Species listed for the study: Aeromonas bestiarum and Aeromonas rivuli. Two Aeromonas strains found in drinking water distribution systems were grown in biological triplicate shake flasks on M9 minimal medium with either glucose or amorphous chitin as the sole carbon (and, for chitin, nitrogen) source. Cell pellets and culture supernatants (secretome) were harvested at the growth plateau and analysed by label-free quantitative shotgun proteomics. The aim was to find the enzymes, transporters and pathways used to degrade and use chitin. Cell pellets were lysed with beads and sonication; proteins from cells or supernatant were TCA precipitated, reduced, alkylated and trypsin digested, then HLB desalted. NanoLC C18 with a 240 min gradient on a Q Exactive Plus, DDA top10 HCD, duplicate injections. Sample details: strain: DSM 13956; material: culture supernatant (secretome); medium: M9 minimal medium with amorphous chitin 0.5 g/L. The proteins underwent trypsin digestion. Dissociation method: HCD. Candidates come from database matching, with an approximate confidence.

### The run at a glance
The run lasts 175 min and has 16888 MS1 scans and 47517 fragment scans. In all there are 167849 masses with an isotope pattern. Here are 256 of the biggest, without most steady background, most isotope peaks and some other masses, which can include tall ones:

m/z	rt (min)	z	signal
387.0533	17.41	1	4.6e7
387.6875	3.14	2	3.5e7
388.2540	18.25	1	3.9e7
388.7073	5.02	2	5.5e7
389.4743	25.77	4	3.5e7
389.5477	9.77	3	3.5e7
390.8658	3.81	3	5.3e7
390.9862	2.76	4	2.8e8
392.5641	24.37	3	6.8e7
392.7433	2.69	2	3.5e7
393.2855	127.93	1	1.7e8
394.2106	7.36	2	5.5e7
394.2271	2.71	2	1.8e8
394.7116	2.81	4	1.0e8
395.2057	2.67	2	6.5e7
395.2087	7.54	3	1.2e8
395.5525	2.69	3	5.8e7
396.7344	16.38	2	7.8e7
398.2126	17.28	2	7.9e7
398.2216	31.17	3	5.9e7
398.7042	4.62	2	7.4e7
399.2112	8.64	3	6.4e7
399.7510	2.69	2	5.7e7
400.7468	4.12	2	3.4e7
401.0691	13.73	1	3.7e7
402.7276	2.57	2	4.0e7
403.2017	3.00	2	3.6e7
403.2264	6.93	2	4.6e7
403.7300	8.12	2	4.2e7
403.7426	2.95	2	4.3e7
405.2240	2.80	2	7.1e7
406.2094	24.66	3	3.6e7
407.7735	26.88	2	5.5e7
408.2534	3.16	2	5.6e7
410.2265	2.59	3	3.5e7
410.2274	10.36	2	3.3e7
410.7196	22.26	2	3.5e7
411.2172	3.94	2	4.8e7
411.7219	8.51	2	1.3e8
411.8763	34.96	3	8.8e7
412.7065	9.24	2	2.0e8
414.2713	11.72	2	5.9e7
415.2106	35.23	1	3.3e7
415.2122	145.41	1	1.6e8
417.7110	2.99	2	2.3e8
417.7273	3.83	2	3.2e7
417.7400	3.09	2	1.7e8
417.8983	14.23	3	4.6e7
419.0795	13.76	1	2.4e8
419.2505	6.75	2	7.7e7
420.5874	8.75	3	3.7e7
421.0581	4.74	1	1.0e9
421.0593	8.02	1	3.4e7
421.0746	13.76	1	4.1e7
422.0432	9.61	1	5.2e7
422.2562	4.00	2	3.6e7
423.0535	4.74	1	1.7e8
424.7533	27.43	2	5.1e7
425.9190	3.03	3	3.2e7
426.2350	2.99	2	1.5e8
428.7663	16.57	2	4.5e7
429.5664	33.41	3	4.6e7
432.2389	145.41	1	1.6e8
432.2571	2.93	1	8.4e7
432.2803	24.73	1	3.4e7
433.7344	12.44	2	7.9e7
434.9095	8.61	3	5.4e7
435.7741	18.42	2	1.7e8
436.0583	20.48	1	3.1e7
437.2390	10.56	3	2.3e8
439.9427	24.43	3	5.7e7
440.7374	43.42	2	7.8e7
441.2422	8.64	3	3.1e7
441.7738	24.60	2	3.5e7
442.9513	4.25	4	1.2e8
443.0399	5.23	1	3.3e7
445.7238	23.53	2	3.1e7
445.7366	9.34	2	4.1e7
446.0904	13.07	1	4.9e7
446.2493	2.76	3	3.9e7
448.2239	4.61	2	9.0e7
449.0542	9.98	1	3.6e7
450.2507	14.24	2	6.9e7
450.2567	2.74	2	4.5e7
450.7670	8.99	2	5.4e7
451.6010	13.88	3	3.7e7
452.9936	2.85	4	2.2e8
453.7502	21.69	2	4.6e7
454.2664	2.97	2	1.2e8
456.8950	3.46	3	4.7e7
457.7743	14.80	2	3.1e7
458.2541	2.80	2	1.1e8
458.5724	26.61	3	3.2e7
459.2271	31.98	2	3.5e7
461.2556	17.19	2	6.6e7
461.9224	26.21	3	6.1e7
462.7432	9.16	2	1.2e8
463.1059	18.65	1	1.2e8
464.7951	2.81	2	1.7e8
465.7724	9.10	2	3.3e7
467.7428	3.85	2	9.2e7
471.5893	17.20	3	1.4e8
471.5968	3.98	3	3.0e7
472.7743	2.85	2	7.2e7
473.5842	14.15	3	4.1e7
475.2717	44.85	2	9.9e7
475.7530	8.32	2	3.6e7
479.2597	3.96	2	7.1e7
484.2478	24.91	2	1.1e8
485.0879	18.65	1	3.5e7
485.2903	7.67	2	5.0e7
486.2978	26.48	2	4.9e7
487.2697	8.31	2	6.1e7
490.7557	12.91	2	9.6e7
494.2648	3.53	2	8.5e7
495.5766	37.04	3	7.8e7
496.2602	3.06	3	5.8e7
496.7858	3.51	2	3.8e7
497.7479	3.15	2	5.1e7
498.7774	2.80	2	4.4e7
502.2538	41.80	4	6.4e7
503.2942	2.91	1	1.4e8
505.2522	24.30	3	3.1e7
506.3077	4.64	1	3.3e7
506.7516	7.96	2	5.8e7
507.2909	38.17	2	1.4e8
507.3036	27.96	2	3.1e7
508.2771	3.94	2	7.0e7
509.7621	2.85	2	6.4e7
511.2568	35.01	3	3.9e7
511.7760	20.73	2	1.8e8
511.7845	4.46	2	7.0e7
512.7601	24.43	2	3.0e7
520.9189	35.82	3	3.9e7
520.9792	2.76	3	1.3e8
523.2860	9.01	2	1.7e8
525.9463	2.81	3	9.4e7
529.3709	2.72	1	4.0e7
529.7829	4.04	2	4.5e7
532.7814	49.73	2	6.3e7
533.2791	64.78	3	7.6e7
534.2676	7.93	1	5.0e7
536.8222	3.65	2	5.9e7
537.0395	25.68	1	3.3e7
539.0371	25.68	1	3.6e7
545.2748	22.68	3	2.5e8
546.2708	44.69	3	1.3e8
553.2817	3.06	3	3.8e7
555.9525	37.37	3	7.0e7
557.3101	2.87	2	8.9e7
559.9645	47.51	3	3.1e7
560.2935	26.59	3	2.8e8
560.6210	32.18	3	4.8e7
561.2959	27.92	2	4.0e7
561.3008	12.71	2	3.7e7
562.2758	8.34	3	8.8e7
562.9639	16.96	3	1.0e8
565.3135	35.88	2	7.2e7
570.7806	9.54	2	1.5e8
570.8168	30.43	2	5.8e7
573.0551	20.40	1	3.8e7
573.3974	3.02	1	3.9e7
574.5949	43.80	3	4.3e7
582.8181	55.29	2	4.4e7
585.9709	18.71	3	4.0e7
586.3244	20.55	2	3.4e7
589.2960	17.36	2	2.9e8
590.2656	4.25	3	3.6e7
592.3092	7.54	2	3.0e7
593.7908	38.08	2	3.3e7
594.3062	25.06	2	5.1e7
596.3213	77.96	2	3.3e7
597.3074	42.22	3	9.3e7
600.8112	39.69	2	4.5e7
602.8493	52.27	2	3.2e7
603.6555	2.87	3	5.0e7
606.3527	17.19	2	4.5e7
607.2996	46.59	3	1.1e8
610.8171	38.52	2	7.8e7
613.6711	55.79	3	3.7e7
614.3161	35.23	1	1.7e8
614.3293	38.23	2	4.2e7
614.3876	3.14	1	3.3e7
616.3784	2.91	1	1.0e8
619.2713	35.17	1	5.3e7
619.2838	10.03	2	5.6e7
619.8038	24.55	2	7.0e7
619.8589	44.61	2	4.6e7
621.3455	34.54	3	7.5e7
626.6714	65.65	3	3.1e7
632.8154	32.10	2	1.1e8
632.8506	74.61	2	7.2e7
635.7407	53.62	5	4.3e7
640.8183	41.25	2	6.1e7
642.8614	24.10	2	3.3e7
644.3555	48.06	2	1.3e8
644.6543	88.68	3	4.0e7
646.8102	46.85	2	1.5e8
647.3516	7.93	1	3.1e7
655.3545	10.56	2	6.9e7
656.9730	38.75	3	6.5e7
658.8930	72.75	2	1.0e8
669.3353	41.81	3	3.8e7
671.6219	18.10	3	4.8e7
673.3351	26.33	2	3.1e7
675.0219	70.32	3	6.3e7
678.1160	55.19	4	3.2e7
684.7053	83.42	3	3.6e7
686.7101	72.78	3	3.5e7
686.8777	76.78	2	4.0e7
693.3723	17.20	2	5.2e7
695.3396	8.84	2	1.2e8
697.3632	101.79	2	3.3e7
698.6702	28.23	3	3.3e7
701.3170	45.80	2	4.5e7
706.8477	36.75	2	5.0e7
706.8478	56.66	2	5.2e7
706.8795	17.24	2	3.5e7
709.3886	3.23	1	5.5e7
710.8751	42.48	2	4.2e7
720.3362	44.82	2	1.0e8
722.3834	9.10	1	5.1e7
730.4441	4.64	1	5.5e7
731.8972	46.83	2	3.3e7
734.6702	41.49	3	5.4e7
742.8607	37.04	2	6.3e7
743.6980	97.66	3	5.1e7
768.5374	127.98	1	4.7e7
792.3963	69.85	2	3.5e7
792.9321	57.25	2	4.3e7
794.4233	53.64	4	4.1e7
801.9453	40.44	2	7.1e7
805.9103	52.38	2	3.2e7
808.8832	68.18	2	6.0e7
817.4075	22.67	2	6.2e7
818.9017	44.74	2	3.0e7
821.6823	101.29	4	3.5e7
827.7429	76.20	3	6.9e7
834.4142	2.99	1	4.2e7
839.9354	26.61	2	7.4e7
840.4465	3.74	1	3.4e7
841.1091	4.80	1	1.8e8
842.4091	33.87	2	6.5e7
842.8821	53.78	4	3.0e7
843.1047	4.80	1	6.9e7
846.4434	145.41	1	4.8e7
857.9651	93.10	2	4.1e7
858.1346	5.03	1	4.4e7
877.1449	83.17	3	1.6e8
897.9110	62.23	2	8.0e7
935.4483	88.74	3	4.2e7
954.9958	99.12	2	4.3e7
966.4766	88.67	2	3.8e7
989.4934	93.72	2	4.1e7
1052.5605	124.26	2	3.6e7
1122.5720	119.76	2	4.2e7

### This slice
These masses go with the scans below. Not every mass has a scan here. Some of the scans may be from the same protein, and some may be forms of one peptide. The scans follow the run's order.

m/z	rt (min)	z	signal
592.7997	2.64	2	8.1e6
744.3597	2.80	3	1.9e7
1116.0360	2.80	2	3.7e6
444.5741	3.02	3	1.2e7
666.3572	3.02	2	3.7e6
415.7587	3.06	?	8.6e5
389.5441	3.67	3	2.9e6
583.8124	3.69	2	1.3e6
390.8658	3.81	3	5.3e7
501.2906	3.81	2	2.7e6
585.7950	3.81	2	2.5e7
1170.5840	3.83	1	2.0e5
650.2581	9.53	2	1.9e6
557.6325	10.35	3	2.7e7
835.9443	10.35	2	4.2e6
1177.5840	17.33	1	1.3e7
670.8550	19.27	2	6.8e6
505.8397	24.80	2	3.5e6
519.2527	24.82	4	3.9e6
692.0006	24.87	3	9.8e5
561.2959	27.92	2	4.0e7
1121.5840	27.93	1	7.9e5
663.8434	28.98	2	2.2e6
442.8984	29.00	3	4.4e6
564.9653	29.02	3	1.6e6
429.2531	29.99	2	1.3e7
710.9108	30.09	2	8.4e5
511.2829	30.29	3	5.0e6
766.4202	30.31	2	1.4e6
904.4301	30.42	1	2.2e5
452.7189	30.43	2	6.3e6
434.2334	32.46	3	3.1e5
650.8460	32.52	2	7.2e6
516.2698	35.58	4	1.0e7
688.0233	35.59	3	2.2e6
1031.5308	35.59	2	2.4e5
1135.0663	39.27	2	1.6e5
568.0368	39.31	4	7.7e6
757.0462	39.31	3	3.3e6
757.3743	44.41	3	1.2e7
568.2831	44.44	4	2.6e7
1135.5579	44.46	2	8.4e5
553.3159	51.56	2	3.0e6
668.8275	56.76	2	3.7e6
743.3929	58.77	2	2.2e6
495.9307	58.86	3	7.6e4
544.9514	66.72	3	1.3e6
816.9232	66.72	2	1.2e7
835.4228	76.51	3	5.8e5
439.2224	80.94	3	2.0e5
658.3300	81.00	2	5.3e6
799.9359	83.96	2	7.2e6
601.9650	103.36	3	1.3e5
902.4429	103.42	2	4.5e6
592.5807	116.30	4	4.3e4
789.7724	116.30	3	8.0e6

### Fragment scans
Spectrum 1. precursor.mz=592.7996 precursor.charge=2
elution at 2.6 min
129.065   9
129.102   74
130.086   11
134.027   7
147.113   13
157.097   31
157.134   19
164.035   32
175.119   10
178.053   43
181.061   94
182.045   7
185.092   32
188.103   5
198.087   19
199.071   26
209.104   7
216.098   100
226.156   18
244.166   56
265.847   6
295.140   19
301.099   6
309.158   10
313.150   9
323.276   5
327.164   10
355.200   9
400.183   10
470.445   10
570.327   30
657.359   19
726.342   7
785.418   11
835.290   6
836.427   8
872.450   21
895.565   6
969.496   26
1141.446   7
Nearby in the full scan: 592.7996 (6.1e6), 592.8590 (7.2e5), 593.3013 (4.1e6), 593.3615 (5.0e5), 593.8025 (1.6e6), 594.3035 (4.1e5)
Best candidate: SQPSQSPTQPK, 99%
From: Branched-chain-amino-acid aminotransferase (ilvE, A0AAW7IFV1, Aeromonas bestiarum)
Marked peaks: y_1-H2O at 129.102, y_1-NH3 at 130.086, y_1 at 147.113, internal-PS-CO at 157.097, internal-PS at 185.092, a_2 at 188.103, b_2-H2O at 198.087, b_2-NH3 at 199.071, b_2 at 216.098, y_2-H2O at 226.156, y_2 at 244.166, b_3-H2O at 295.140, internal-PTQ-H2O at 309.158, b_3 at 313.150, internal-PTQ at 327.164, y_3-NH3 at 355.200, b_4 at 400.183, y_5 at 570.327, y_6 at 657.359, y_7 at 785.418, y_8 at 872.450, y_9 at 969.496

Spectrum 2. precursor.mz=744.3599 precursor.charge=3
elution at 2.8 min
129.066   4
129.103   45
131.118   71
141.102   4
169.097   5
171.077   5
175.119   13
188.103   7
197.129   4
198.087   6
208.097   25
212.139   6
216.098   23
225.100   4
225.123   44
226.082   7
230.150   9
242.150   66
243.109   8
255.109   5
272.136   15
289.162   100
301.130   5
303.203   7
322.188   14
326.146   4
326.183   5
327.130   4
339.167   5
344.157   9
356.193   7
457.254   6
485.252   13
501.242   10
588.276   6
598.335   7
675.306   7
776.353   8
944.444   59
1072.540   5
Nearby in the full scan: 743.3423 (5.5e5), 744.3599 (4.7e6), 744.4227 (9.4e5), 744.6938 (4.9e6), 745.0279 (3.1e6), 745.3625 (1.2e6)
Best candidate: LQNTGSSQGANTKPATSSPDNR, 90%
From: Negative regulator of flagellin synthesis (flgM, A0AAW7I6G3, Aeromonas bestiarum)
Marked peaks: internal-GA at 129.066, internal-PA-CO at 141.102, internal-PA at 169.097, y_1 at 175.119, internal-NT-CO at 188.103, internal-NT-H2O at 198.087, internal-TK-H2O at 212.139, internal-NT at 216.098, b_2-NH3 at 225.123, internal-TK at 230.150, b_2 at 242.150, internal-QN at 243.109, y_2-NH3 at 272.136, y_2 at 289.162, internal-QNT-H2O at 326.146, internal-PDN at 327.130, b_3-NH3 at 339.167, internal-QNT at 344.157, b_3 at 356.193, y_4 at 501.242, y_5 at 588.276, y_6 at 675.306, y_7 at 776.353, b_10 at 944.444, y_10 at 1072.540

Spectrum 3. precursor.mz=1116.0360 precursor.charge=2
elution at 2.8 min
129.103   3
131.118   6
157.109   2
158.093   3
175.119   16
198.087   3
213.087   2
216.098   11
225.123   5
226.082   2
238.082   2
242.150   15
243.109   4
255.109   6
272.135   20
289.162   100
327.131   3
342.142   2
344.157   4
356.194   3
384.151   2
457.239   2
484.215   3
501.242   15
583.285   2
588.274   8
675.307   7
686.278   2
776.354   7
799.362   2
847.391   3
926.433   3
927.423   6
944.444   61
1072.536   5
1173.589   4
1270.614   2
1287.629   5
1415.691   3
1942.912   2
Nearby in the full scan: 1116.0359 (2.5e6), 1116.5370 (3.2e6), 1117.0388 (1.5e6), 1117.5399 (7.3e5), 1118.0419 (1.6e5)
The same neutral mass as scan 2, in a different charge state and at about the same time. The peaks in common include that scan's b_10, y_1, y_2, y_4, y_5, y_6, y_7 and y_10.
Best candidate: LQNTGSSQGANTKPATSSPDNR, 99%
From: Negative regulator of flagellin synthesis (flgM, A0AAW7I6G3, Aeromonas bestiarum)
Marked peaks: y_1-H2O at 157.109, y_1-NH3 at 158.093, y_1 at 175.119, internal-NT-H2O at 198.087, internal-PD at 213.087, internal-NT at 216.098, b_2-NH3 at 225.123, b_2 at 242.150, internal-QN at 243.109, y_2-NH3 at 272.135, y_2 at 289.162, internal-PDN at 327.131, internal-QNT at 344.157, b_3 at 356.194, b_4 at 457.239, y_4-NH3 at 484.215, y_4 at 501.242, b_6-H2O at 583.285, y_5 at 588.274, y_6 at 675.307, y_7 at 776.354, b_8-NH3 at 799.362, y_8 at 847.391, b_10-H2O at 926.433, b_10-NH3 at 927.423, b_10 at 944.444, y_10 at 1072.536, y_11 at 1173.589, b_13-NH3 at 1270.614, b_13 at 1287.629, y_14 at 1415.691, b_20 at 1942.912

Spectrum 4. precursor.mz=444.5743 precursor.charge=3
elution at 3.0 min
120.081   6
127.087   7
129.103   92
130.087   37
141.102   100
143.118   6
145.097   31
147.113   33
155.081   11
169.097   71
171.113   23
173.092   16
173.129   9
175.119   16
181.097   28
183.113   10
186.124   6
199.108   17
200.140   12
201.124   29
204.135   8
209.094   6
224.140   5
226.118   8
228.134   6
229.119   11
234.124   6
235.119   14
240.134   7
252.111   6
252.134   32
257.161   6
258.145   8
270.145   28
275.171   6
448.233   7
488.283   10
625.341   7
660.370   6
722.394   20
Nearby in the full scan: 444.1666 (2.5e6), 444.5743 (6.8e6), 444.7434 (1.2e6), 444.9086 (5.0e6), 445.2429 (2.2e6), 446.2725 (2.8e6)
Best candidate: APTAPATPHNVQK, 99%
From: Siderophore amonabactin TonB-dependent receptor (OB935_00415, A0ABT7PTW5, Aeromonas bestiarum)
Marked peaks: y_1-H2O at 129.103, y_1-NH3 at 130.087, a_2 at 141.102, internal-TA-CO at 145.097, y_1 at 147.113, internal-TA-H2O at 155.081, b_2 at 169.097, internal-PT-CO at 171.113, internal-TA at 173.092, internal-PT-H2O at 181.097, internal-PT at 199.108, internal-VQ-CO at 200.140, internal-VQ at 228.134, internal-PH at 235.119, internal-APA at 240.134, internal-HN at 252.111, b_3-H2O at 252.134, y_2-H2O at 257.161, y_2-NH3 at 258.145, b_3 at 270.145, y_2 at 275.171, internal-PHNV at 448.233, y_4 at 488.283, y_5 at 625.341, y_6 at 722.394

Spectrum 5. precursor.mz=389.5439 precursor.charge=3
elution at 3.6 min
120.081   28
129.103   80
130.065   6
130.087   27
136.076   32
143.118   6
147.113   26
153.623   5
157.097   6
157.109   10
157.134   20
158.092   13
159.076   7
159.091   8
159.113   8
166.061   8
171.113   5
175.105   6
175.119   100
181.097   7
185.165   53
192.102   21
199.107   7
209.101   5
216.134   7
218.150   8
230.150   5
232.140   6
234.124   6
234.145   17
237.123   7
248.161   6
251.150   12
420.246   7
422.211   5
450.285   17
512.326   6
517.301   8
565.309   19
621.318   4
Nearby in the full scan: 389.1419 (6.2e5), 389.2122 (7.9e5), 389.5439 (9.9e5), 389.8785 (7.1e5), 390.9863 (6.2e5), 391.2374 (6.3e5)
Best candidate: LHGNLDPTATK, 95%
From: OmcA/MtrC family decaheme c-type cytochrome (OB959_17570, A0AAW7I2T4, Aeromonas bestiarum)
Marked peaks: y_1-H2O at 129.103, y_1-NH3 at 130.087, y_1 at 147.113, y_2-H2O at 230.150, y_2 at 248.161, b_2 at 251.150, y_4 at 420.246, b_4 at 422.211, y_5 at 517.301

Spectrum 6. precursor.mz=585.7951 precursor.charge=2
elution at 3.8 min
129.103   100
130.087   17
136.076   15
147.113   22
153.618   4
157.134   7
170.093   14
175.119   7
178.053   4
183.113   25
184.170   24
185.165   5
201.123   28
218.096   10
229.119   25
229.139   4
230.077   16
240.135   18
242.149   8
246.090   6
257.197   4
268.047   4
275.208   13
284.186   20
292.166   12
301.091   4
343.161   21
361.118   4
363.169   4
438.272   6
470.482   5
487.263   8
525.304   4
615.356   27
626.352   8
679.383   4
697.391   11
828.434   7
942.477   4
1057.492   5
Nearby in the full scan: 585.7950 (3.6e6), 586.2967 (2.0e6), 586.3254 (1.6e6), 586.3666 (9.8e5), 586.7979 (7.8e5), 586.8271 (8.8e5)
Best candidate: IDNMATSYKK, 99%
From: Major outer membrane lipoprotein Lpp (lpp, A0AAP4J8U2, Aeromonas bestiarum)
Marked peaks: y_1-H2O at 129.103, y_1-NH3 at 130.087, imm Y at 136.076, y_1 at 147.113, a_2 at 201.123, b_2 at 229.119, y_2-H2O at 257.197, y_2 at 275.208, b_3 at 343.161, internal-DNM at 361.118, y_3 at 438.272, y_4 at 525.304, y_5 at 626.352, y_6-H2O at 679.383, y_6 at 697.391, y_7 at 828.434, y_8 at 942.477, y_9 at 1057.492

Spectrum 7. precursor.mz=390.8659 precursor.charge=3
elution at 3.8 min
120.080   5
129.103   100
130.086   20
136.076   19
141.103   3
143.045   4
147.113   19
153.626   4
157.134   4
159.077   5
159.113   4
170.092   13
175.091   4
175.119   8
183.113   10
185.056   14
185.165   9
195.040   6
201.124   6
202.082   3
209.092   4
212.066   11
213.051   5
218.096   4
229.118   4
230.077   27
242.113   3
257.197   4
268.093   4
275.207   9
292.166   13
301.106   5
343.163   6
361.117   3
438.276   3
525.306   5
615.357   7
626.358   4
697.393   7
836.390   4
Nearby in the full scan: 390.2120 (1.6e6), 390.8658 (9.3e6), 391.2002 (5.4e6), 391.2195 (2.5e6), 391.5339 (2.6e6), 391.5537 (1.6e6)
The same neutral mass as scan 6, in a different charge state and at about the same time. The peaks in common include that scan's b_2, b_3, y_1, y_2, y_3, y_4, y_5 and y_6.
Best candidate: IDNMATSYKK, 99%
From: Major outer membrane lipoprotein Lpp (lpp, A0AAP4J8U2, Aeromonas bestiarum)
Marked peaks: y_1-H2O at 129.103, y_1-NH3 at 130.086, imm Y at 136.076, y_1 at 147.113, a_2 at 201.124, b_2 at 229.118, y_2-H2O at 257.197, y_2 at 275.207, b_3 at 343.163, internal-DNM at 361.117, y_3 at 438.276, y_4 at 525.306, y_5 at 626.358, y_6 at 697.393

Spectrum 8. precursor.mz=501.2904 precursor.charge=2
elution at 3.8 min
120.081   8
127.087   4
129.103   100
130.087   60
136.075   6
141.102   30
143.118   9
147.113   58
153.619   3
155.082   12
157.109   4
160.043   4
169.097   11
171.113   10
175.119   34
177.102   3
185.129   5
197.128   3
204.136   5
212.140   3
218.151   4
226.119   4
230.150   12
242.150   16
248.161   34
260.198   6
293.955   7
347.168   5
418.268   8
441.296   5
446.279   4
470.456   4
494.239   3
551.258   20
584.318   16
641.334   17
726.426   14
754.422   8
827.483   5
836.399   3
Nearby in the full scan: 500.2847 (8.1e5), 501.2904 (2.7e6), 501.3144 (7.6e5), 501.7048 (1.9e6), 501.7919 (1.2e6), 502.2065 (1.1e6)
Best candidate: RVNVDGITK, 99%
From: Fumarate hydratase class I (OB935_08125, A0ABT7PXK9, Aeromonas bestiarum)
Marked peaks: y_1-H2O at 129.103, y_1-NH3 at 130.087, y_1 at 147.113, y_2-H2O at 230.150, y_2 at 248.161, y_4 at 418.268, b_5 at 584.318, b_6 at 641.334, a_7 at 726.426, b_7 at 754.422

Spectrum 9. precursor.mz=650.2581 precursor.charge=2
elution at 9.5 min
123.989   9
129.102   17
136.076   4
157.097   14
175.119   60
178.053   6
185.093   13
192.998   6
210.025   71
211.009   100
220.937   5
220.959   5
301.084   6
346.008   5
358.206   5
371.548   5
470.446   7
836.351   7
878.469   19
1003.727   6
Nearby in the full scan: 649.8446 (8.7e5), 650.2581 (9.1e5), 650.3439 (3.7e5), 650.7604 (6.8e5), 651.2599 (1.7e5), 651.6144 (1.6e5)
Best candidate: no peptide assigned

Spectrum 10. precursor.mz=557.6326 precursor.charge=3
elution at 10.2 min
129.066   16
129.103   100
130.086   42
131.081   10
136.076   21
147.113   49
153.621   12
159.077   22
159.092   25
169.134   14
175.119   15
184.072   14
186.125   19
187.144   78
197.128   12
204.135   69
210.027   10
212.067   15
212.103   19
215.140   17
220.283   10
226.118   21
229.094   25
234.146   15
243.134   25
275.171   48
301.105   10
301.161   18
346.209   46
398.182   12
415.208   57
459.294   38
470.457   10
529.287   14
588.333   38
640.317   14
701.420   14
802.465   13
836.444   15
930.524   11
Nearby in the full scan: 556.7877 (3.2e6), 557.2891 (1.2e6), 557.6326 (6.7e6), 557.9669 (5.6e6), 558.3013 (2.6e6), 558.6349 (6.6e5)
Best candidate: SGRNPQTGATIEIAAGK, 99%
From: DNA-binding protein HU-beta (hupB, A0AAP4JAA4, Aeromonas bestiarum)
Marked peaks: internal-GA at 129.066, y_1-H2O at 129.103, y_1-NH3 at 130.086, internal-TG-CO at 131.081, y_1 at 147.113, internal-TG at 159.077, y_2-H2O at 186.125, internal-TI-CO at 187.144, internal-TI-H2O at 197.128, y_2 at 204.135, internal-NP at 212.103, internal-TI at 215.140, internal-PQ at 226.118, internal-IE at 243.134, y_3 at 275.171, b_3 at 301.161, y_4 at 346.209, b_4-NH3 at 398.182, b_4 at 415.208, y_5 at 459.294, y_6 at 588.333, b_6 at 640.317, y_7 at 701.420, y_8 at 802.465, y_10 at 930.524

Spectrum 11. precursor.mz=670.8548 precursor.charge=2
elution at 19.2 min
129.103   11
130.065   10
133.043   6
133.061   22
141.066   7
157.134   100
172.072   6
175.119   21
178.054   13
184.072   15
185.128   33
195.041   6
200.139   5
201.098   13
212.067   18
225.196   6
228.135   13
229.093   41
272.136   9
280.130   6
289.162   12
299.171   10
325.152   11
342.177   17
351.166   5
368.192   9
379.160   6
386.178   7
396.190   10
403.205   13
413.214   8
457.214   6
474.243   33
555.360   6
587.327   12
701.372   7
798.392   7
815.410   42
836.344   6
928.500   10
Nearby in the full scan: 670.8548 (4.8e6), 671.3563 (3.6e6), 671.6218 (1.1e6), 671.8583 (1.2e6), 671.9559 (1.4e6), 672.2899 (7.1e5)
Best candidate: AINNINNLANNR, 99%
From: Negative regulator of flagellin synthesis (flgM, A0AAW7I6G3, Aeromonas bestiarum)
Marked peaks: a_2 at 157.134, y_1 at 175.119, b_2 at 185.128, internal-IN-CO at 200.139, internal-NN-CO at 201.098, internal-IN at 228.135, internal-NN at 229.093, y_2-NH3 at 272.136, y_2 at 289.162, b_3 at 299.171, internal-INN at 342.177, y_3-NH3 at 386.178, b_4-NH3 at 396.190, y_3 at 403.205, b_4 at 413.214, y_4-NH3 at 457.214, y_4 at 474.243, y_5 at 587.327, y_6 at 701.372, y_7-NH3 at 798.392, y_7 at 815.410, y_8 at 928.500

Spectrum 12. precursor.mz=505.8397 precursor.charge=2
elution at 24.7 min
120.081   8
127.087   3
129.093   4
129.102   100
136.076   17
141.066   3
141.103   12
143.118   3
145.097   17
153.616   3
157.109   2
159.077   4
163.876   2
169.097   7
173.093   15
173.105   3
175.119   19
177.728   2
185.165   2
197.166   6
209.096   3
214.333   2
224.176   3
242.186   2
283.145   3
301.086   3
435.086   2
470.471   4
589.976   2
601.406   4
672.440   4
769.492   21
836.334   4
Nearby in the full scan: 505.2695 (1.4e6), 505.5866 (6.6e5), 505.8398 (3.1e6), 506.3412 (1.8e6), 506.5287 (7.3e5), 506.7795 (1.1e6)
Best candidate: KLPASIILR, 99%
From: DNA-directed RNA polymerase subunit beta (rpoB, A0AAP4N8E5, Aeromonas bestiarum)
Marked peaks: y_1-H2O at 157.109, y_1 at 175.119, b_2-H2O at 224.176, b_2 at 242.186, y_5 at 601.406, y_6 at 672.440, y_7 at 769.492

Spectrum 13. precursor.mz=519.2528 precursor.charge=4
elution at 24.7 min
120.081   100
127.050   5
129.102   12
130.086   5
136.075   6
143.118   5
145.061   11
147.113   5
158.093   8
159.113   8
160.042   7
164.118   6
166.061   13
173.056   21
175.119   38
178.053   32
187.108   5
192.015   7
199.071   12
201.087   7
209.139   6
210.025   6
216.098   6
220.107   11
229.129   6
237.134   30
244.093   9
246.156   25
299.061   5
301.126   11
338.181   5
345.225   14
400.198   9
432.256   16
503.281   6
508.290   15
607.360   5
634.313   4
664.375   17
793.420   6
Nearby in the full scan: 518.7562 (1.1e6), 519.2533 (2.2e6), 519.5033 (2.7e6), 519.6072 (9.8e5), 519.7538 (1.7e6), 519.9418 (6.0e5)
Best candidate: VHYHGTFTHGGVFDSSVAR, 90%
From: Peptidyl-prolyl cis-trans isomerase (OB935_03955, A0AAW7I9E3, Aeromonas bestiarum)
Marked peaks: imm F at 120.081, imm Y at 136.075, y_1-NH3 at 158.093, internal-SV-CO at 159.113, y_1 at 175.119, internal-SV at 187.108, a_2 at 209.139, y_2-NH3 at 229.129, b_2 at 237.134, y_2 at 246.156, y_3 at 345.225, b_3 at 400.198, y_4 at 432.256, y_6 at 634.313

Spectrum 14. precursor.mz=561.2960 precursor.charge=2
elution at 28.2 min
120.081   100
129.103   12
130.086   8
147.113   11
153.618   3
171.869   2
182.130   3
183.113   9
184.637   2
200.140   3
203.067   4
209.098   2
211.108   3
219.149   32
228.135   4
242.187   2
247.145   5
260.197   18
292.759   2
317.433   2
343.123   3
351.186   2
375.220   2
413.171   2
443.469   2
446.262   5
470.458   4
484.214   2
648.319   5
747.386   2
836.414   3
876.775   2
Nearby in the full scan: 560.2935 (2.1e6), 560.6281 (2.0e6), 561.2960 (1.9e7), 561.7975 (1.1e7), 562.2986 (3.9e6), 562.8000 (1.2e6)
Best candidate: FVQVSDADLK, 99%
From: Alkyl hydroperoxide reductase C (ahpC, A0AAP4JA84, Aeromonas bestiarum)
Marked peaks: imm F at 120.081, y_1-H2O at 129.103, y_1-NH3 at 130.086, y_1 at 147.113, internal-VQ-CO at 200.140, internal-SD at 203.067, a_2 at 219.149, internal-VQ at 228.135, y_2-H2O at 242.187, b_2 at 247.145, y_2 at 260.197, y_3 at 375.220, y_4 at 446.262, y_6 at 648.319, y_7 at 747.386

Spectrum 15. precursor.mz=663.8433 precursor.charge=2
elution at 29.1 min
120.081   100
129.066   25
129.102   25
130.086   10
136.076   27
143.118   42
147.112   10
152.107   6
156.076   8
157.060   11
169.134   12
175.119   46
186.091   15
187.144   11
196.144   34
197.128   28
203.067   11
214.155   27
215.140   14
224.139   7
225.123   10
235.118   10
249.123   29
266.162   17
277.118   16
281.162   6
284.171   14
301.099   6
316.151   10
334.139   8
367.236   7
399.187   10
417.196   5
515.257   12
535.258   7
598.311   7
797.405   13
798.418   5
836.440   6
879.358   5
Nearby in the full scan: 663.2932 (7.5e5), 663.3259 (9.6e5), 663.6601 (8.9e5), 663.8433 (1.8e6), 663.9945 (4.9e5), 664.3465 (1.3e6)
Best candidate: SDLTLAQWQHK, 90%
From: Aldehyde dehydrogenase (OB935_16515, A0ABT7Q3E0, Aeromonas bestiarum)
Marked peaks: y_1-H2O at 129.102, y_1-NH3 at 130.086, y_1 at 147.112, b_2 at 203.067, y_2-H2O at 266.162, y_2 at 284.171, b_3 at 316.151, b_4-H2O at 399.187, b_4 at 417.196, y_4 at 598.311, y_6 at 797.405

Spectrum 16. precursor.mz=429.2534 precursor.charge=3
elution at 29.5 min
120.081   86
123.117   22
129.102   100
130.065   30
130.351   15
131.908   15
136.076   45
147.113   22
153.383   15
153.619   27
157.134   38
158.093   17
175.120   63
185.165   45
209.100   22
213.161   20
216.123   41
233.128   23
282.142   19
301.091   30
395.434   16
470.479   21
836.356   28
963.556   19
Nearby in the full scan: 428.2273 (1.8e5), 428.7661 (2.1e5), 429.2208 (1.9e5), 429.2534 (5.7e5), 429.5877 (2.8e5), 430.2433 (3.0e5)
Best candidate: none found

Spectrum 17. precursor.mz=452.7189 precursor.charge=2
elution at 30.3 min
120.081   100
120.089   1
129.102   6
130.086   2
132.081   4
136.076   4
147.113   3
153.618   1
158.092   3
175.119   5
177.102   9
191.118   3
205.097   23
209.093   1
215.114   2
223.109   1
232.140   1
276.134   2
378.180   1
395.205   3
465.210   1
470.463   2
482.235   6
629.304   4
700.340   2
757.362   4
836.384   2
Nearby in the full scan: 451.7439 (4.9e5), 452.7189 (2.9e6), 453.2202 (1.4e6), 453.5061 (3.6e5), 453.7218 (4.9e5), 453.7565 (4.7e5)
Best candidate: FGAFSYGR, 99%
From: Porin (OB959_19345, A0AAW7I296, Aeromonas bestiarum)
Marked peaks: imm F at 120.081, imm Y at 136.076, y_1-NH3 at 158.092, y_1 at 175.119, a_2 at 177.102, b_2 at 205.097, y_2-NH3 at 215.114, y_2 at 232.140, b_3 at 276.134, y_3-NH3 at 378.180, y_3 at 395.205, y_4-NH3 at 465.210, y_4 at 482.235, y_5 at 629.304, y_6 at 700.340, y_7 at 757.362

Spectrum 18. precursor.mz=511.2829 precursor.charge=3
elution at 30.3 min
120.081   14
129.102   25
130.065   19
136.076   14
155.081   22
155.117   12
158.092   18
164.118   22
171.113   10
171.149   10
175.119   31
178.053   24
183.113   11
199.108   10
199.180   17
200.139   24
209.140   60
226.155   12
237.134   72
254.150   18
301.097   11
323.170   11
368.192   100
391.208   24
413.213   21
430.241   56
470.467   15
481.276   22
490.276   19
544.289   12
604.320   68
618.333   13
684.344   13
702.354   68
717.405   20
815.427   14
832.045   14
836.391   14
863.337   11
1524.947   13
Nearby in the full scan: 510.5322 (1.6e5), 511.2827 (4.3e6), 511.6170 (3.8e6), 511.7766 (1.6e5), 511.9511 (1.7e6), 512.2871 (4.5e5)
Best candidate: HVPGVNIIGTNPTGR, 99%
From: Siderophore amonabactin TonB-dependent receptor (OB935_00415, A0ABT7PTW5, Aeromonas bestiarum)
Marked peaks: internal-PG at 155.081, y_1-NH3 at 158.092, internal-IG at 171.113, y_1 at 175.119, internal-PT at 199.108, a_2 at 209.140, b_2 at 237.134, internal-VPG at 254.150, y_6++ at 323.170, internal-PGVN at 368.192, b_4 at 391.208, y_4-NH3 at 413.213, y_4 at 430.241, internal-PGVNI at 481.276, b_5 at 490.276, y_5 at 544.289, b_6 at 604.320, y_7-H2O at 684.344, y_7 at 702.354, b_7 at 717.405, y_8 at 815.427

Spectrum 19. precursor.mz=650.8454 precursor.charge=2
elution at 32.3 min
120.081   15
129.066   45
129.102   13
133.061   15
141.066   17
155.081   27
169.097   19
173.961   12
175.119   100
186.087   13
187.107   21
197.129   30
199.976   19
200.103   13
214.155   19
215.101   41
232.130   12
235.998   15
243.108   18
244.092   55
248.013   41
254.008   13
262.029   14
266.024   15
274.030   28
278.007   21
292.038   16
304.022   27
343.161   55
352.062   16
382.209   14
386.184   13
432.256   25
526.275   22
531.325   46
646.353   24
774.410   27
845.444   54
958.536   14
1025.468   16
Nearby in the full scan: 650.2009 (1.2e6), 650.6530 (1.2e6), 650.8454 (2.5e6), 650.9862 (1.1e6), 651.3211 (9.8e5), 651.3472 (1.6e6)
Best candidate: VDQLAQDVSAVR, 99%
From: Major outer membrane lipoprotein Lpp (lpp, A0AAP4J8U2, Aeromonas bestiarum)
Marked peaks: y_1 at 175.119, a_2 at 187.107, b_2 at 215.101, b_3 at 343.161, y_4 at 432.256, y_5 at 531.325, y_6 at 646.353, y_7 at 774.410, y_8 at 845.444, y_9 at 958.536

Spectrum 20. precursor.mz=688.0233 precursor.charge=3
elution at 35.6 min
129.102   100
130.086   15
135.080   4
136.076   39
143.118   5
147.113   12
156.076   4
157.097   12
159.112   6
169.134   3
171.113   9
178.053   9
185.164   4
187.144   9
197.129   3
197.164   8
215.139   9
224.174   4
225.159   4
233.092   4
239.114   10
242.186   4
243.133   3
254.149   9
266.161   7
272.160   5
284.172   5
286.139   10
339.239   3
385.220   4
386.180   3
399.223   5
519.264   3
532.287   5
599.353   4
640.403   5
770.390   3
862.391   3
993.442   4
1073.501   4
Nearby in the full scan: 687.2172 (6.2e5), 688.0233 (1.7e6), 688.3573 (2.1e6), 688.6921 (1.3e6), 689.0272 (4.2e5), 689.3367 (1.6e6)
Best candidate: KLGVEIYSVSTDTHFTHK, 90%
From: Alkyl hydroperoxide reductase C (ahpC, A0AAP4JA84, Aeromonas bestiarum)
Marked peaks: y_1-H2O at 129.102, y_1-NH3 at 130.086, imm Y at 136.076, y_1 at 147.113, b_2-H2O at 224.174, b_2-NH3 at 225.159, b_2 at 242.186, y_2-H2O at 266.161, y_2 at 284.172, internal-GVE at 286.139, y_3 at 385.220, internal-THF at 386.180, internal-LGVE at 399.223, y_4 at 532.287, b_6 at 640.403, y_6 at 770.390, y_9 at 1073.501

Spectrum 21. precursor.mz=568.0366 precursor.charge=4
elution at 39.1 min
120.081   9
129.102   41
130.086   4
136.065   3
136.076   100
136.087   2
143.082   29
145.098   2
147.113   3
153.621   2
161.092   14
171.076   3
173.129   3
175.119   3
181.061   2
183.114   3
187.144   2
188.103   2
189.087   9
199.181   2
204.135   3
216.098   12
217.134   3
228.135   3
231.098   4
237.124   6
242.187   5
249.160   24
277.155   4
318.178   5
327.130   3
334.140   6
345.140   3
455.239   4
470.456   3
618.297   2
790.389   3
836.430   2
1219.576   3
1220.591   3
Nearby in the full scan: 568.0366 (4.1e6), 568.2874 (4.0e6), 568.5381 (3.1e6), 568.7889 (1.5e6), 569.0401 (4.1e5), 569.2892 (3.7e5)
Best candidate: STYINTEIKPFNATAYHNGK, 90%
From: Alkyl hydroperoxide reductase C (ahpC, A0AAP4JA84, Aeromonas bestiarum)
Marked peaks: imm F at 120.081, y_1-H2O at 129.102, y_1-NH3 at 130.086, imm Y at 136.076, y_1 at 147.113, a_2 at 161.092, b_2-H2O at 171.076, internal-NT-CO at 188.103, b_2 at 189.087, y_2 at 204.135, internal-NT at 216.098, internal-IN at 228.135, internal-TE at 231.098, internal-IK at 242.187, internal-YI-CO at 249.160, internal-YI at 277.155, y_3 at 318.178, internal-NTE-H2O at 327.130, b_3-H2O at 334.140, internal-NTE at 345.140, y_4 at 455.239, y_5 at 618.297, y_7 at 790.389, y_11 at 1219.576

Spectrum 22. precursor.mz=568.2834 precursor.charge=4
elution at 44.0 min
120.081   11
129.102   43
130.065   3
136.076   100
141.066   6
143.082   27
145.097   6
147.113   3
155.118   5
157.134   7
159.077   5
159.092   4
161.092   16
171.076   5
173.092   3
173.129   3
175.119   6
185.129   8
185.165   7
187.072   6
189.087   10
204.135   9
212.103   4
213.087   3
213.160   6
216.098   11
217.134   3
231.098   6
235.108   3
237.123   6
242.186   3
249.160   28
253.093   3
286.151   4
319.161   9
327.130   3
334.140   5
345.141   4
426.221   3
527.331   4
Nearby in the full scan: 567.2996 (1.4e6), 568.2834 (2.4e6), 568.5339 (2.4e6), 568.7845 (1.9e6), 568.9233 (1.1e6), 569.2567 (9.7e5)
Best candidate: STYINTEIKPFNATAYHN(deam)GK, 45% / none of these, 55%
From: Alkyl hydroperoxide reductase C (ahpC, A0AAP4JA84, Aeromonas bestiarum), if the peptide is right
Marked peaks: imm F at 120.081, y_1-H2O at 129.102, imm Y at 136.076, internal-AT-CO at 145.097, y_1 at 147.113, a_2 at 161.092, b_2-H2O at 171.076, internal-AT at 173.092, b_2 at 189.087, y_2 at 204.135, internal-TE-H2O at 213.087, internal-NT at 216.098, internal-TE at 231.098, internal-AY at 235.108, internal-IK at 242.186, internal-HN(deam) at 253.093, y_3 at 319.161, internal-NTE-H2O at 327.130, b_3-H2O at 334.140, internal-NTE at 345.141

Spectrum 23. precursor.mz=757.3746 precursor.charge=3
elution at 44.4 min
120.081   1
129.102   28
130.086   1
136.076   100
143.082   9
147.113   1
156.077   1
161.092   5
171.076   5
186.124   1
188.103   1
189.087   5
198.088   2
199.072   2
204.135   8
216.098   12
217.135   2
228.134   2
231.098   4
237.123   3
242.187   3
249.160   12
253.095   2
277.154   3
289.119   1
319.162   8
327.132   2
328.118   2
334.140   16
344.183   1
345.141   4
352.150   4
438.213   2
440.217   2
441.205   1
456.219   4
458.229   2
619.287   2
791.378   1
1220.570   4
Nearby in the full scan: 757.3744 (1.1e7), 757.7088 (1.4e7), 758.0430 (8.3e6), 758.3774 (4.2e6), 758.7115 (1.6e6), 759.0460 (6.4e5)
Against scan 21, this peptide measures about 0.98 Da heavier. Shared peaks include scan 21's b_2, y_1 and y_2. Shifted by that mass: that scan's y_3 to 319.162, y_4 to 456.219, y_5 to 619.287, y_7 to 791.378, y_11 to 1220.570.
Best candidate: STYINTEIKPFNATAYHN(deam)GK, 90%
From: Alkyl hydroperoxide reductase C (ahpC, A0AAP4JA84, Aeromonas bestiarum)
Marked peaks: imm F at 120.081, y_1-H2O at 129.102, y_1-NH3 at 130.086, imm Y at 136.076, y_1 at 147.113, a_2 at 161.092, b_2-H2O at 171.076, y_2-H2O at 186.124, internal-NT-CO at 188.103, b_2 at 189.087, internal-NT-H2O at 198.088, y_2 at 204.135, internal-NT at 216.098, internal-IN at 228.134, internal-TE at 231.098, internal-IK at 242.187, internal-YI-CO at 249.160, internal-HN(deam) at 253.095, internal-YI at 277.154, y_3 at 319.162, internal-NTE-H2O at 327.132, b_3-H2O at 334.140, internal-TEI at 344.183, internal-NTE at 345.141, b_3 at 352.150, y_4-H2O at 438.213, y_4 at 456.219, internal-INTE at 458.229, y_5 at 619.287, y_7 at 791.378, y_11 at 1220.570

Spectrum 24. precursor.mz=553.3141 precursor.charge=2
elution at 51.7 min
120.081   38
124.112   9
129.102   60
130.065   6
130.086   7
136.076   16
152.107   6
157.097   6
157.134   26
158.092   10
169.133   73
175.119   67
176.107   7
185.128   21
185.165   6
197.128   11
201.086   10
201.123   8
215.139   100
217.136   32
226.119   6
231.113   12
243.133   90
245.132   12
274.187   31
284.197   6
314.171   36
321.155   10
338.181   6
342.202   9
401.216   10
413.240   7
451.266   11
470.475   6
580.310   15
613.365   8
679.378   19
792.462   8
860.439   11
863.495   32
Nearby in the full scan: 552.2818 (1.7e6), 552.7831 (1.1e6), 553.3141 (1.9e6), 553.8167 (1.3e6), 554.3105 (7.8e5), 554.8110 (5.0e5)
Best candidate: LEALVEIYR, 99%
From: DNA-directed RNA polymerase subunit beta (rpoB, A0AAP4N8E5, Aeromonas bestiarum)
Marked peaks: imm Y at 136.076, internal-AL-CO at 157.134, y_1-NH3 at 158.092, y_1 at 175.119, internal-AL at 185.128, internal-EA at 201.086, a_2 at 215.139, b_2 at 243.133, internal-ALV at 284.197, b_3 at 314.171, y_2-NH3 at 321.155, y_2 at 338.181, internal-LVE at 342.202, internal-EALV at 413.240, y_3 at 451.266, y_4 at 580.310, y_5 at 679.378, y_6 at 792.462, y_7 at 863.495

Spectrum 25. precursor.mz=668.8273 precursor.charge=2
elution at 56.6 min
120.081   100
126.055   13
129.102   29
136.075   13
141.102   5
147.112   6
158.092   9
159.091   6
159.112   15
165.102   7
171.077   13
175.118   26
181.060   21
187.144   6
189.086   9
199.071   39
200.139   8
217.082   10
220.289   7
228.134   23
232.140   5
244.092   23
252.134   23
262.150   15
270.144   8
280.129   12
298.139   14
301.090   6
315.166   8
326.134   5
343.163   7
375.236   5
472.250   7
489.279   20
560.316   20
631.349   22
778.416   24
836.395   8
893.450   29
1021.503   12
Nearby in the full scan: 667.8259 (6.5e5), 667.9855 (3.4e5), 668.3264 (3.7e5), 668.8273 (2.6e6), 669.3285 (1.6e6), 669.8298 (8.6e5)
Best candidate: ESVQDFAANLSR, 99%
From: Ornithine carbamoyltransferase (OB935_13715, A0ABT7Q0L9, Aeromonas bestiarum)
Marked peaks: imm F at 120.081, y_1-NH3 at 158.092, y_1 at 175.118, a_2 at 189.086, b_2-H2O at 199.071, internal-VQ-CO at 200.139, b_2 at 217.082, internal-VQ at 228.134, internal-QD at 244.092, y_2 at 262.150, b_3-H2O at 298.139, internal-SVQ at 315.166, internal-VQD at 343.163, y_3 at 375.236, y_4-NH3 at 472.250, y_4 at 489.279, y_5 at 560.316, y_6 at 631.349, y_7 at 778.416, y_8 at 893.450, y_9 at 1021.503

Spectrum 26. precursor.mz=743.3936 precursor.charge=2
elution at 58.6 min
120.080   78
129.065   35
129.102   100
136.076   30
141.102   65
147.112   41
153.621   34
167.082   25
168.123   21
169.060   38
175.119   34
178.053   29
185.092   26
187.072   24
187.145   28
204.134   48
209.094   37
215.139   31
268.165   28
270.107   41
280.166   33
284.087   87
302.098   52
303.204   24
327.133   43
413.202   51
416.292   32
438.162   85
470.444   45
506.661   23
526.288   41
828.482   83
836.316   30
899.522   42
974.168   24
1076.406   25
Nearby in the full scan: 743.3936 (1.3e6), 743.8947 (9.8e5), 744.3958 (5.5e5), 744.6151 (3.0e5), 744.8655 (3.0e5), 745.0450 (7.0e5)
Best candidate: EGDATLAPSLDLVGK, 99%
From: Alkyl hydroperoxide reductase C (ahpC, A0AAP4JA84, Aeromonas bestiarum)
Marked peaks: y_1-H2O at 129.102, y_1 at 147.112, b_2-H2O at 169.060, b_2 at 187.072, y_2 at 204.134, b_3-H2O at 284.087, b_3 at 302.098, y_3 at 303.204, internal-PSLD at 413.202, y_4 at 416.292, internal-PSLDL at 526.288, y_8 at 828.482, y_9 at 899.522

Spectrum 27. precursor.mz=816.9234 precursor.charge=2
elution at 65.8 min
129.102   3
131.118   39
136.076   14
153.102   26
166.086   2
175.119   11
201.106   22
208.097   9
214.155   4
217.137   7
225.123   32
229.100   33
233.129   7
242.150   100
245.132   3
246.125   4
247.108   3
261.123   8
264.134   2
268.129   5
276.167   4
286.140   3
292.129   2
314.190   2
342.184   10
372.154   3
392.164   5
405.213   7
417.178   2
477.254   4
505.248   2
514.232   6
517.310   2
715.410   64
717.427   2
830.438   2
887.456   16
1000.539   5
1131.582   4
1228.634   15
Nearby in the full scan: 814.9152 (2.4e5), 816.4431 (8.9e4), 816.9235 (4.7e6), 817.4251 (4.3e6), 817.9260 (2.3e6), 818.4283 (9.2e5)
Best candidate: IQYPMIGDPTGAITR, 99%
From: Alkyl hydroperoxide reductase C (ahpC, A0AAP4JA84, Aeromonas bestiarum)
Marked peaks: imm Y at 136.076, y_1 at 175.119, internal-PM-CO at 201.106, a_2 at 214.155, internal-MI-CO at 217.137, b_2-NH3 at 225.123, internal-PM at 229.100, internal-YP-CO at 233.129, b_2 at 242.150, internal-MI at 245.132, internal-YP at 261.123, internal-QY-CO at 264.134, y_2 at 276.167, internal-IGD at 286.140, internal-QY at 292.129, internal-PMI at 342.184, internal-YPM at 392.164, b_3 at 405.213, internal-MIGD at 417.178, internal-YPMI at 505.248, internal-PMIGD at 514.232, y_5 at 517.310, y_7 at 715.410, y_8 at 830.438, y_9 at 887.456, y_10 at 1000.539, y_11 at 1131.582, y_12 at 1228.634

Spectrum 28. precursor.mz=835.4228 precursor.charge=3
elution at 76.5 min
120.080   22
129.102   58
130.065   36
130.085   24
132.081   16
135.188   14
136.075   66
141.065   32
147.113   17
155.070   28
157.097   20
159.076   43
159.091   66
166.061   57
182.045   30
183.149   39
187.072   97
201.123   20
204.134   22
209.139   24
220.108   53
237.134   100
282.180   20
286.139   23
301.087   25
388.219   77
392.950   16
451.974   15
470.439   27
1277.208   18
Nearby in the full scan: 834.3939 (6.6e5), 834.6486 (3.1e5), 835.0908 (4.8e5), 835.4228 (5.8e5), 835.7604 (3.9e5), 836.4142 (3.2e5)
Best candidate: GEVYDIAYLGGHSVYHIQLPSGK isolated at M+1, 55% / VHQGVVENNDFYMKGAAGNLRGK, 10% / GEVYDIAYLGGHSVYHIQ(deam)LPSGK, 5% / none of these, 30%
From: Spermidine/putrescine import ATP-binding protein PotA (potA, A0AAP4JE62, Aeromonas bestiarum), if the peptide is right
Marked peaks under the best match: y_1-H2O at 129.102, y_1-NH3 at 130.085, imm Y at 136.075, y_1 at 147.113, a_2 at 159.076, b_2 at 187.072, y_2 at 204.134, b_3 at 286.139, y_4 at 388.219

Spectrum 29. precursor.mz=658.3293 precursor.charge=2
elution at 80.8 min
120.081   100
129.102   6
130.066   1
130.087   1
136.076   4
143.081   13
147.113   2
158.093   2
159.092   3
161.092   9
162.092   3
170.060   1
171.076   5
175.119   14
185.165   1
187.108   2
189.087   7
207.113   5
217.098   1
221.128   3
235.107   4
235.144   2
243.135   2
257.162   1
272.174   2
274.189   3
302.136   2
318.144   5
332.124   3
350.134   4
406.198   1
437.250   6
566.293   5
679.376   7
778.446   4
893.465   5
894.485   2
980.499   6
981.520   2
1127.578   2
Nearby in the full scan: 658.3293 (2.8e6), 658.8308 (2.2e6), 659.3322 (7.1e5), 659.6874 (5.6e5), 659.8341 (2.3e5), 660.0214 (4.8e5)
Best candidate: STFSDVLEYVR, 99%
From: Pole-localizer protein TmaR (tmaR, A0AAP4JCY0, Aeromonas bestiarum)
Marked peaks: imm F at 120.081, imm Y at 136.076, y_1-NH3 at 158.093, a_2 at 161.092, b_2-H2O at 171.076, y_1 at 175.119, b_2 at 189.087, internal-FS-CO at 207.113, internal-FS-H2O at 217.098, internal-FS at 235.107, internal-LE at 243.135, y_2-NH3 at 257.162, y_2 at 274.189, internal-SDV at 302.136, b_3-H2O at 318.144, internal-FSD-H2O at 332.124, internal-FSD at 350.134, internal-LEY at 406.198, y_3 at 437.250, y_4 at 566.293, y_5 at 679.376, y_6 at 778.446, y_7 at 893.465, y_8 at 980.499, y_9 at 1127.578

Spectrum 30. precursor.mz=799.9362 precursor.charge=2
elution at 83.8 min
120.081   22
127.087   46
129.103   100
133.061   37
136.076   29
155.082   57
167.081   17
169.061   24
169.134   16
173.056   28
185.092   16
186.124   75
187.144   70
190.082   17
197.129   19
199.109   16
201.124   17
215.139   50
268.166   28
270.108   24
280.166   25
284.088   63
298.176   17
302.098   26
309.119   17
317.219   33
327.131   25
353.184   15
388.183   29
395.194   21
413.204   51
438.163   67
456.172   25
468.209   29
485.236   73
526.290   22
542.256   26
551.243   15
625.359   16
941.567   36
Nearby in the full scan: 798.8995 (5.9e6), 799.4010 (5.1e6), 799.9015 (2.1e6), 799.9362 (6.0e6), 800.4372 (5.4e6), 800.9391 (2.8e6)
Against scan 26, this peptide measures about 113.09 Da heavier. Recurring here: that scan's b_3. Moved by the same mass: scan 26's y_2 to 317.219 (y_3 here), y_8 to 941.567 (y_9 here).
Best candidate: EGDATLAPSLDLVGKI, 60% / none of these, 40%
From: Alkyl hydroperoxide reductase C (ahpC, A0AAP4JA84, Aeromonas bestiarum), if the peptide is right
Marked peaks: b_2-H2O at 169.061, b_3-H2O at 284.088, b_3 at 302.098, y_3 at 317.219, b_5-H2O at 456.172, y_9 at 941.567

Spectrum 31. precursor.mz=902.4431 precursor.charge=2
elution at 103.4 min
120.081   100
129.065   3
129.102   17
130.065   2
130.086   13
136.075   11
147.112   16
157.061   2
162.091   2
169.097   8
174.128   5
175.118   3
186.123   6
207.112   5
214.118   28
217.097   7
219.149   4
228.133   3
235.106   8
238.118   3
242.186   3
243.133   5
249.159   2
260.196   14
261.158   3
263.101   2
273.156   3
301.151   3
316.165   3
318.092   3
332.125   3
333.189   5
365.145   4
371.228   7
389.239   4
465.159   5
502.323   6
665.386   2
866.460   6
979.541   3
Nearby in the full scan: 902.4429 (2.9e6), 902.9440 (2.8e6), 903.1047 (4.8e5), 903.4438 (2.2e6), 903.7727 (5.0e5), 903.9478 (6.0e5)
Best candidate: GGVFSDDFINSYLELK, 99%
From: Glutamine synthetase (glnA, A0AAP4JF20, Aeromonas bestiarum)
Marked peaks: imm F at 120.081, y_1-H2O at 129.102, y_1-NH3 at 130.086, imm Y at 136.075, y_1 at 147.112, a_3 at 186.123, internal-FS-CO at 207.112, b_3 at 214.118, internal-FS-H2O at 217.097, internal-IN at 228.133, internal-FS at 235.106, y_2-H2O at 242.186, internal-LE at 243.133, y_2 at 260.196, internal-FI at 261.158, internal-DF at 263.101, internal-SDD at 318.092, internal-NSY at 365.145, y_3-H2O at 371.228, y_3 at 389.239, internal-FSDD at 465.159, y_4 at 502.323, y_5 at 665.386, y_7 at 866.460, y_8 at 979.541

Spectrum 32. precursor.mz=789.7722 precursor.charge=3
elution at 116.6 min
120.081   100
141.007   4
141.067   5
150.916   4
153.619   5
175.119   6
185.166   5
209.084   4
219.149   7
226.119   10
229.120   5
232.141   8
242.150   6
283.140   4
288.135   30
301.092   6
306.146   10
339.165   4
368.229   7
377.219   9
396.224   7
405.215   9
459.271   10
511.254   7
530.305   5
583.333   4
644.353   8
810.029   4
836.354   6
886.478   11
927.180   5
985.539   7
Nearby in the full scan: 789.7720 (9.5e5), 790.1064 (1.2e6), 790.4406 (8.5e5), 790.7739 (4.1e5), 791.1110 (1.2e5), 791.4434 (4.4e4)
Best candidate: GTFVIDPQGIIQIVEINAGGIGR, 90%
From: Alkyl hydroperoxide reductase C (ahpC, A0AAP4JA84, Aeromonas bestiarum)
Marked peaks: imm F at 120.081, b_2-H2O at 141.067, y_1 at 175.119, internal-PQ at 226.119, internal-ID at 229.120, y_2 at 232.141, internal-IQ at 242.150, internal-PQG at 283.140, b_3-H2O at 288.135, b_3 at 306.146, a_4 at 377.219, internal-PQGI at 396.224, b_4 at 405.215, y_5 at 459.271, y_6 at 530.305, y_7 at 644.353, y_9 at 886.478, y_10 at 985.539

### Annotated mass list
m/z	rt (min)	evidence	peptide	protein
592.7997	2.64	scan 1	SQPSQSPTQPK	ilvE
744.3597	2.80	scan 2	LQNTGSSQGANTKPATSSPDNR	flgM
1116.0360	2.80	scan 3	LQNTGSSQGANTKPATSSPDNR	flgM
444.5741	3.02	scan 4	APTAPATPHNVQK	Siderophore amonabactin TonB-dependent receptor (A0ABT7PTW5)
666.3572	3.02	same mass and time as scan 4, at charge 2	APTAPATPHNVQK	Siderophore amonabactin TonB-dependent receptor (A0ABT7PTW5)
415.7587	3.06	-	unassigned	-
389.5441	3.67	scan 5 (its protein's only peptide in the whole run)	LHGNLDPTATK	OmcA/MtrC family decaheme c-type cytochrome (A0AAW7I2T4) (rests on one peptide)
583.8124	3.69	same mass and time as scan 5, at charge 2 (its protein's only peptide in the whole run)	LHGNLDPTATK	OmcA/MtrC family decaheme c-type cytochrome (A0AAW7I2T4) (rests on one peptide)
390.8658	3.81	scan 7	IDNMATSYKK	lpp
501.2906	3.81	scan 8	RVNVDGITK	Fumarate hydratase class I (A0ABT7PXK9)
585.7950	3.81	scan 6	IDNMATSYKK	lpp
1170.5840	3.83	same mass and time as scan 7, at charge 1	IDNMATSYKK	lpp
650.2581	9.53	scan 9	unassigned	-
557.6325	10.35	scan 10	SGRNPQTGATIEIAAGK	hupB
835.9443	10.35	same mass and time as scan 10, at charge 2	SGRNPQTGATIEIAAGK	hupB
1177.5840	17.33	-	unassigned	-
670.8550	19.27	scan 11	AINNINNLANNR	flgM
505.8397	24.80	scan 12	KLPASIILR	rpoB
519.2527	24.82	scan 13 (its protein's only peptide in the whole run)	VHYHGTFTHGGVFDSSVAR	Peptidyl-prolyl cis-trans isomerase (A0AAW7I9E3) (rests on one peptide)
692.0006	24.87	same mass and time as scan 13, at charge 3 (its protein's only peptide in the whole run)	VHYHGTFTHGGVFDSSVAR	Peptidyl-prolyl cis-trans isomerase (A0AAW7I9E3) (rests on one peptide)
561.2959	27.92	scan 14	FVQVSDADLK	ahpC
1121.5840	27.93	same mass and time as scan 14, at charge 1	FVQVSDADLK	ahpC
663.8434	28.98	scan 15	SDLTLAQWQHK	Aldehyde dehydrogenase (A0ABT7Q3E0)
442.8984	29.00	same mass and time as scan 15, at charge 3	SDLTLAQWQHK	Aldehyde dehydrogenase (A0ABT7Q3E0)
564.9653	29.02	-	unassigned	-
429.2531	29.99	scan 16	unassigned	-
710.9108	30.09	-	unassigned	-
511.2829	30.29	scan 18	HVPGVNIIGTNPTGR	Siderophore amonabactin TonB-dependent receptor (A0ABT7PTW5)
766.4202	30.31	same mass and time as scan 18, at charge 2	HVPGVNIIGTNPTGR	Siderophore amonabactin TonB-dependent receptor (A0ABT7PTW5)
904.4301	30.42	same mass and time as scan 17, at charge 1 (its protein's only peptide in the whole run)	FGAFSYGR	Porin (A0AAW7I296) (rests on one peptide)
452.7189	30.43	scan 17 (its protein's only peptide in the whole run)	FGAFSYGR	Porin (A0AAW7I296) (rests on one peptide)
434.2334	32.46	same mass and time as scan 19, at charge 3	VDQLAQDVSAVR	lpp
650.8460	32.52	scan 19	VDQLAQDVSAVR	lpp
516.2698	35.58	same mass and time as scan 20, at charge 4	KLGVEIYSVSTDTHFTHK	ahpC
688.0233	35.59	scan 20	KLGVEIYSVSTDTHFTHK	ahpC
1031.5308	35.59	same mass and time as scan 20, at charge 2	KLGVEIYSVSTDTHFTHK	ahpC
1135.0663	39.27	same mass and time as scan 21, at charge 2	STYINTEIKPFNATAYHNGK	ahpC
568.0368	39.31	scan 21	STYINTEIKPFNATAYHNGK	ahpC
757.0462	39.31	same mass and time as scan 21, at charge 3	STYINTEIKPFNATAYHNGK	ahpC
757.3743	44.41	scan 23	STYINTEIKPFNATAYHN(deam)GK	ahpC
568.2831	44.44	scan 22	STYINTEIKPFNATAYHN(deam)GK (only a guess)	ahpC, if the peptide is right
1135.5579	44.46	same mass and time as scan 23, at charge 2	STYINTEIKPFNATAYHN(deam)GK	ahpC
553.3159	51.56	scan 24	LEALVEIYR	rpoB
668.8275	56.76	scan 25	ESVQDFAANLSR	Ornithine carbamoyltransferase (A0ABT7Q0L9)
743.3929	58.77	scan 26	EGDATLAPSLDLVGK	ahpC
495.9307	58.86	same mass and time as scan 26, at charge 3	EGDATLAPSLDLVGK	ahpC
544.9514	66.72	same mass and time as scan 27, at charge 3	IQYPMIGDPTGAITR	ahpC
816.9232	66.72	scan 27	IQYPMIGDPTGAITR	ahpC
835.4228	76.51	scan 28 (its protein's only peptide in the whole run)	GEVYDIAYLGGHSVYHIQLPSGK isolated at M+1 (uncertain)	potA, if the peptide is right (rests on one peptide)
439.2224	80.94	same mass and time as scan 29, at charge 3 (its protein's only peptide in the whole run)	STFSDVLEYVR	tmaR (rests on one peptide)
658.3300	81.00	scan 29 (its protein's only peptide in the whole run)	STFSDVLEYVR	tmaR (rests on one peptide)
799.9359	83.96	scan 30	EGDATLAPSLDLVGKI (uncertain)	ahpC, if the peptide is right
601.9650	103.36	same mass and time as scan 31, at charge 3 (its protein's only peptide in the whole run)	GGVFSDDFINSYLELK	glnA (rests on one peptide)
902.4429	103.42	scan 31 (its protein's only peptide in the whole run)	GGVFSDDFINSYLELK	glnA (rests on one peptide)
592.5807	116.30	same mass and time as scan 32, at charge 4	GTFVIDPQGIIQIVEINAGGIGR	ahpC
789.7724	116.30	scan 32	GTFVIDPQGIIQIVEINAGGIGR	ahpC

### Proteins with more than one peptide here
- Scans 2, 3 and 11: 2 peptides of Negative regulator of flagellin synthesis (flgM, A0AAW7I6G3, Aeromonas bestiarum). These scans cover residues 2-35 of its 106 residues.
- Scans 4 and 18: 2 peptides of Siderophore amonabactin TonB-dependent receptor (OB935_00415, A0ABT7PTW5, Aeromonas bestiarum). These scans cover residues 77-91 and 276-288 of its 657 residues.
- Scans 6, 7 and 19: 2 peptides of Major outer membrane lipoprotein Lpp (lpp, A0AAP4J8U2, Aeromonas bestiarum). These scans cover residues 36-47 and 71-80 of its 80 residues.
- Scans 12 and 24: 2 peptides of DNA-directed RNA polymerase subunit beta (rpoB, A0AAP4N8E5, Aeromonas bestiarum). These scans cover residues 203-211 and 360-368 of its 1342 residues.
- Scans 14, 20, 21, 23, 26, 27 and 32: 6 peptides of Alkyl hydroperoxide reductase C (ahpC, A0AAP4JA84, Aeromonas bestiarum). These scans cover residues 2-31, 64-81, 93-107, 122-144 and 173-187 of its 188 residues. Scans 22 and 30 may belong here too.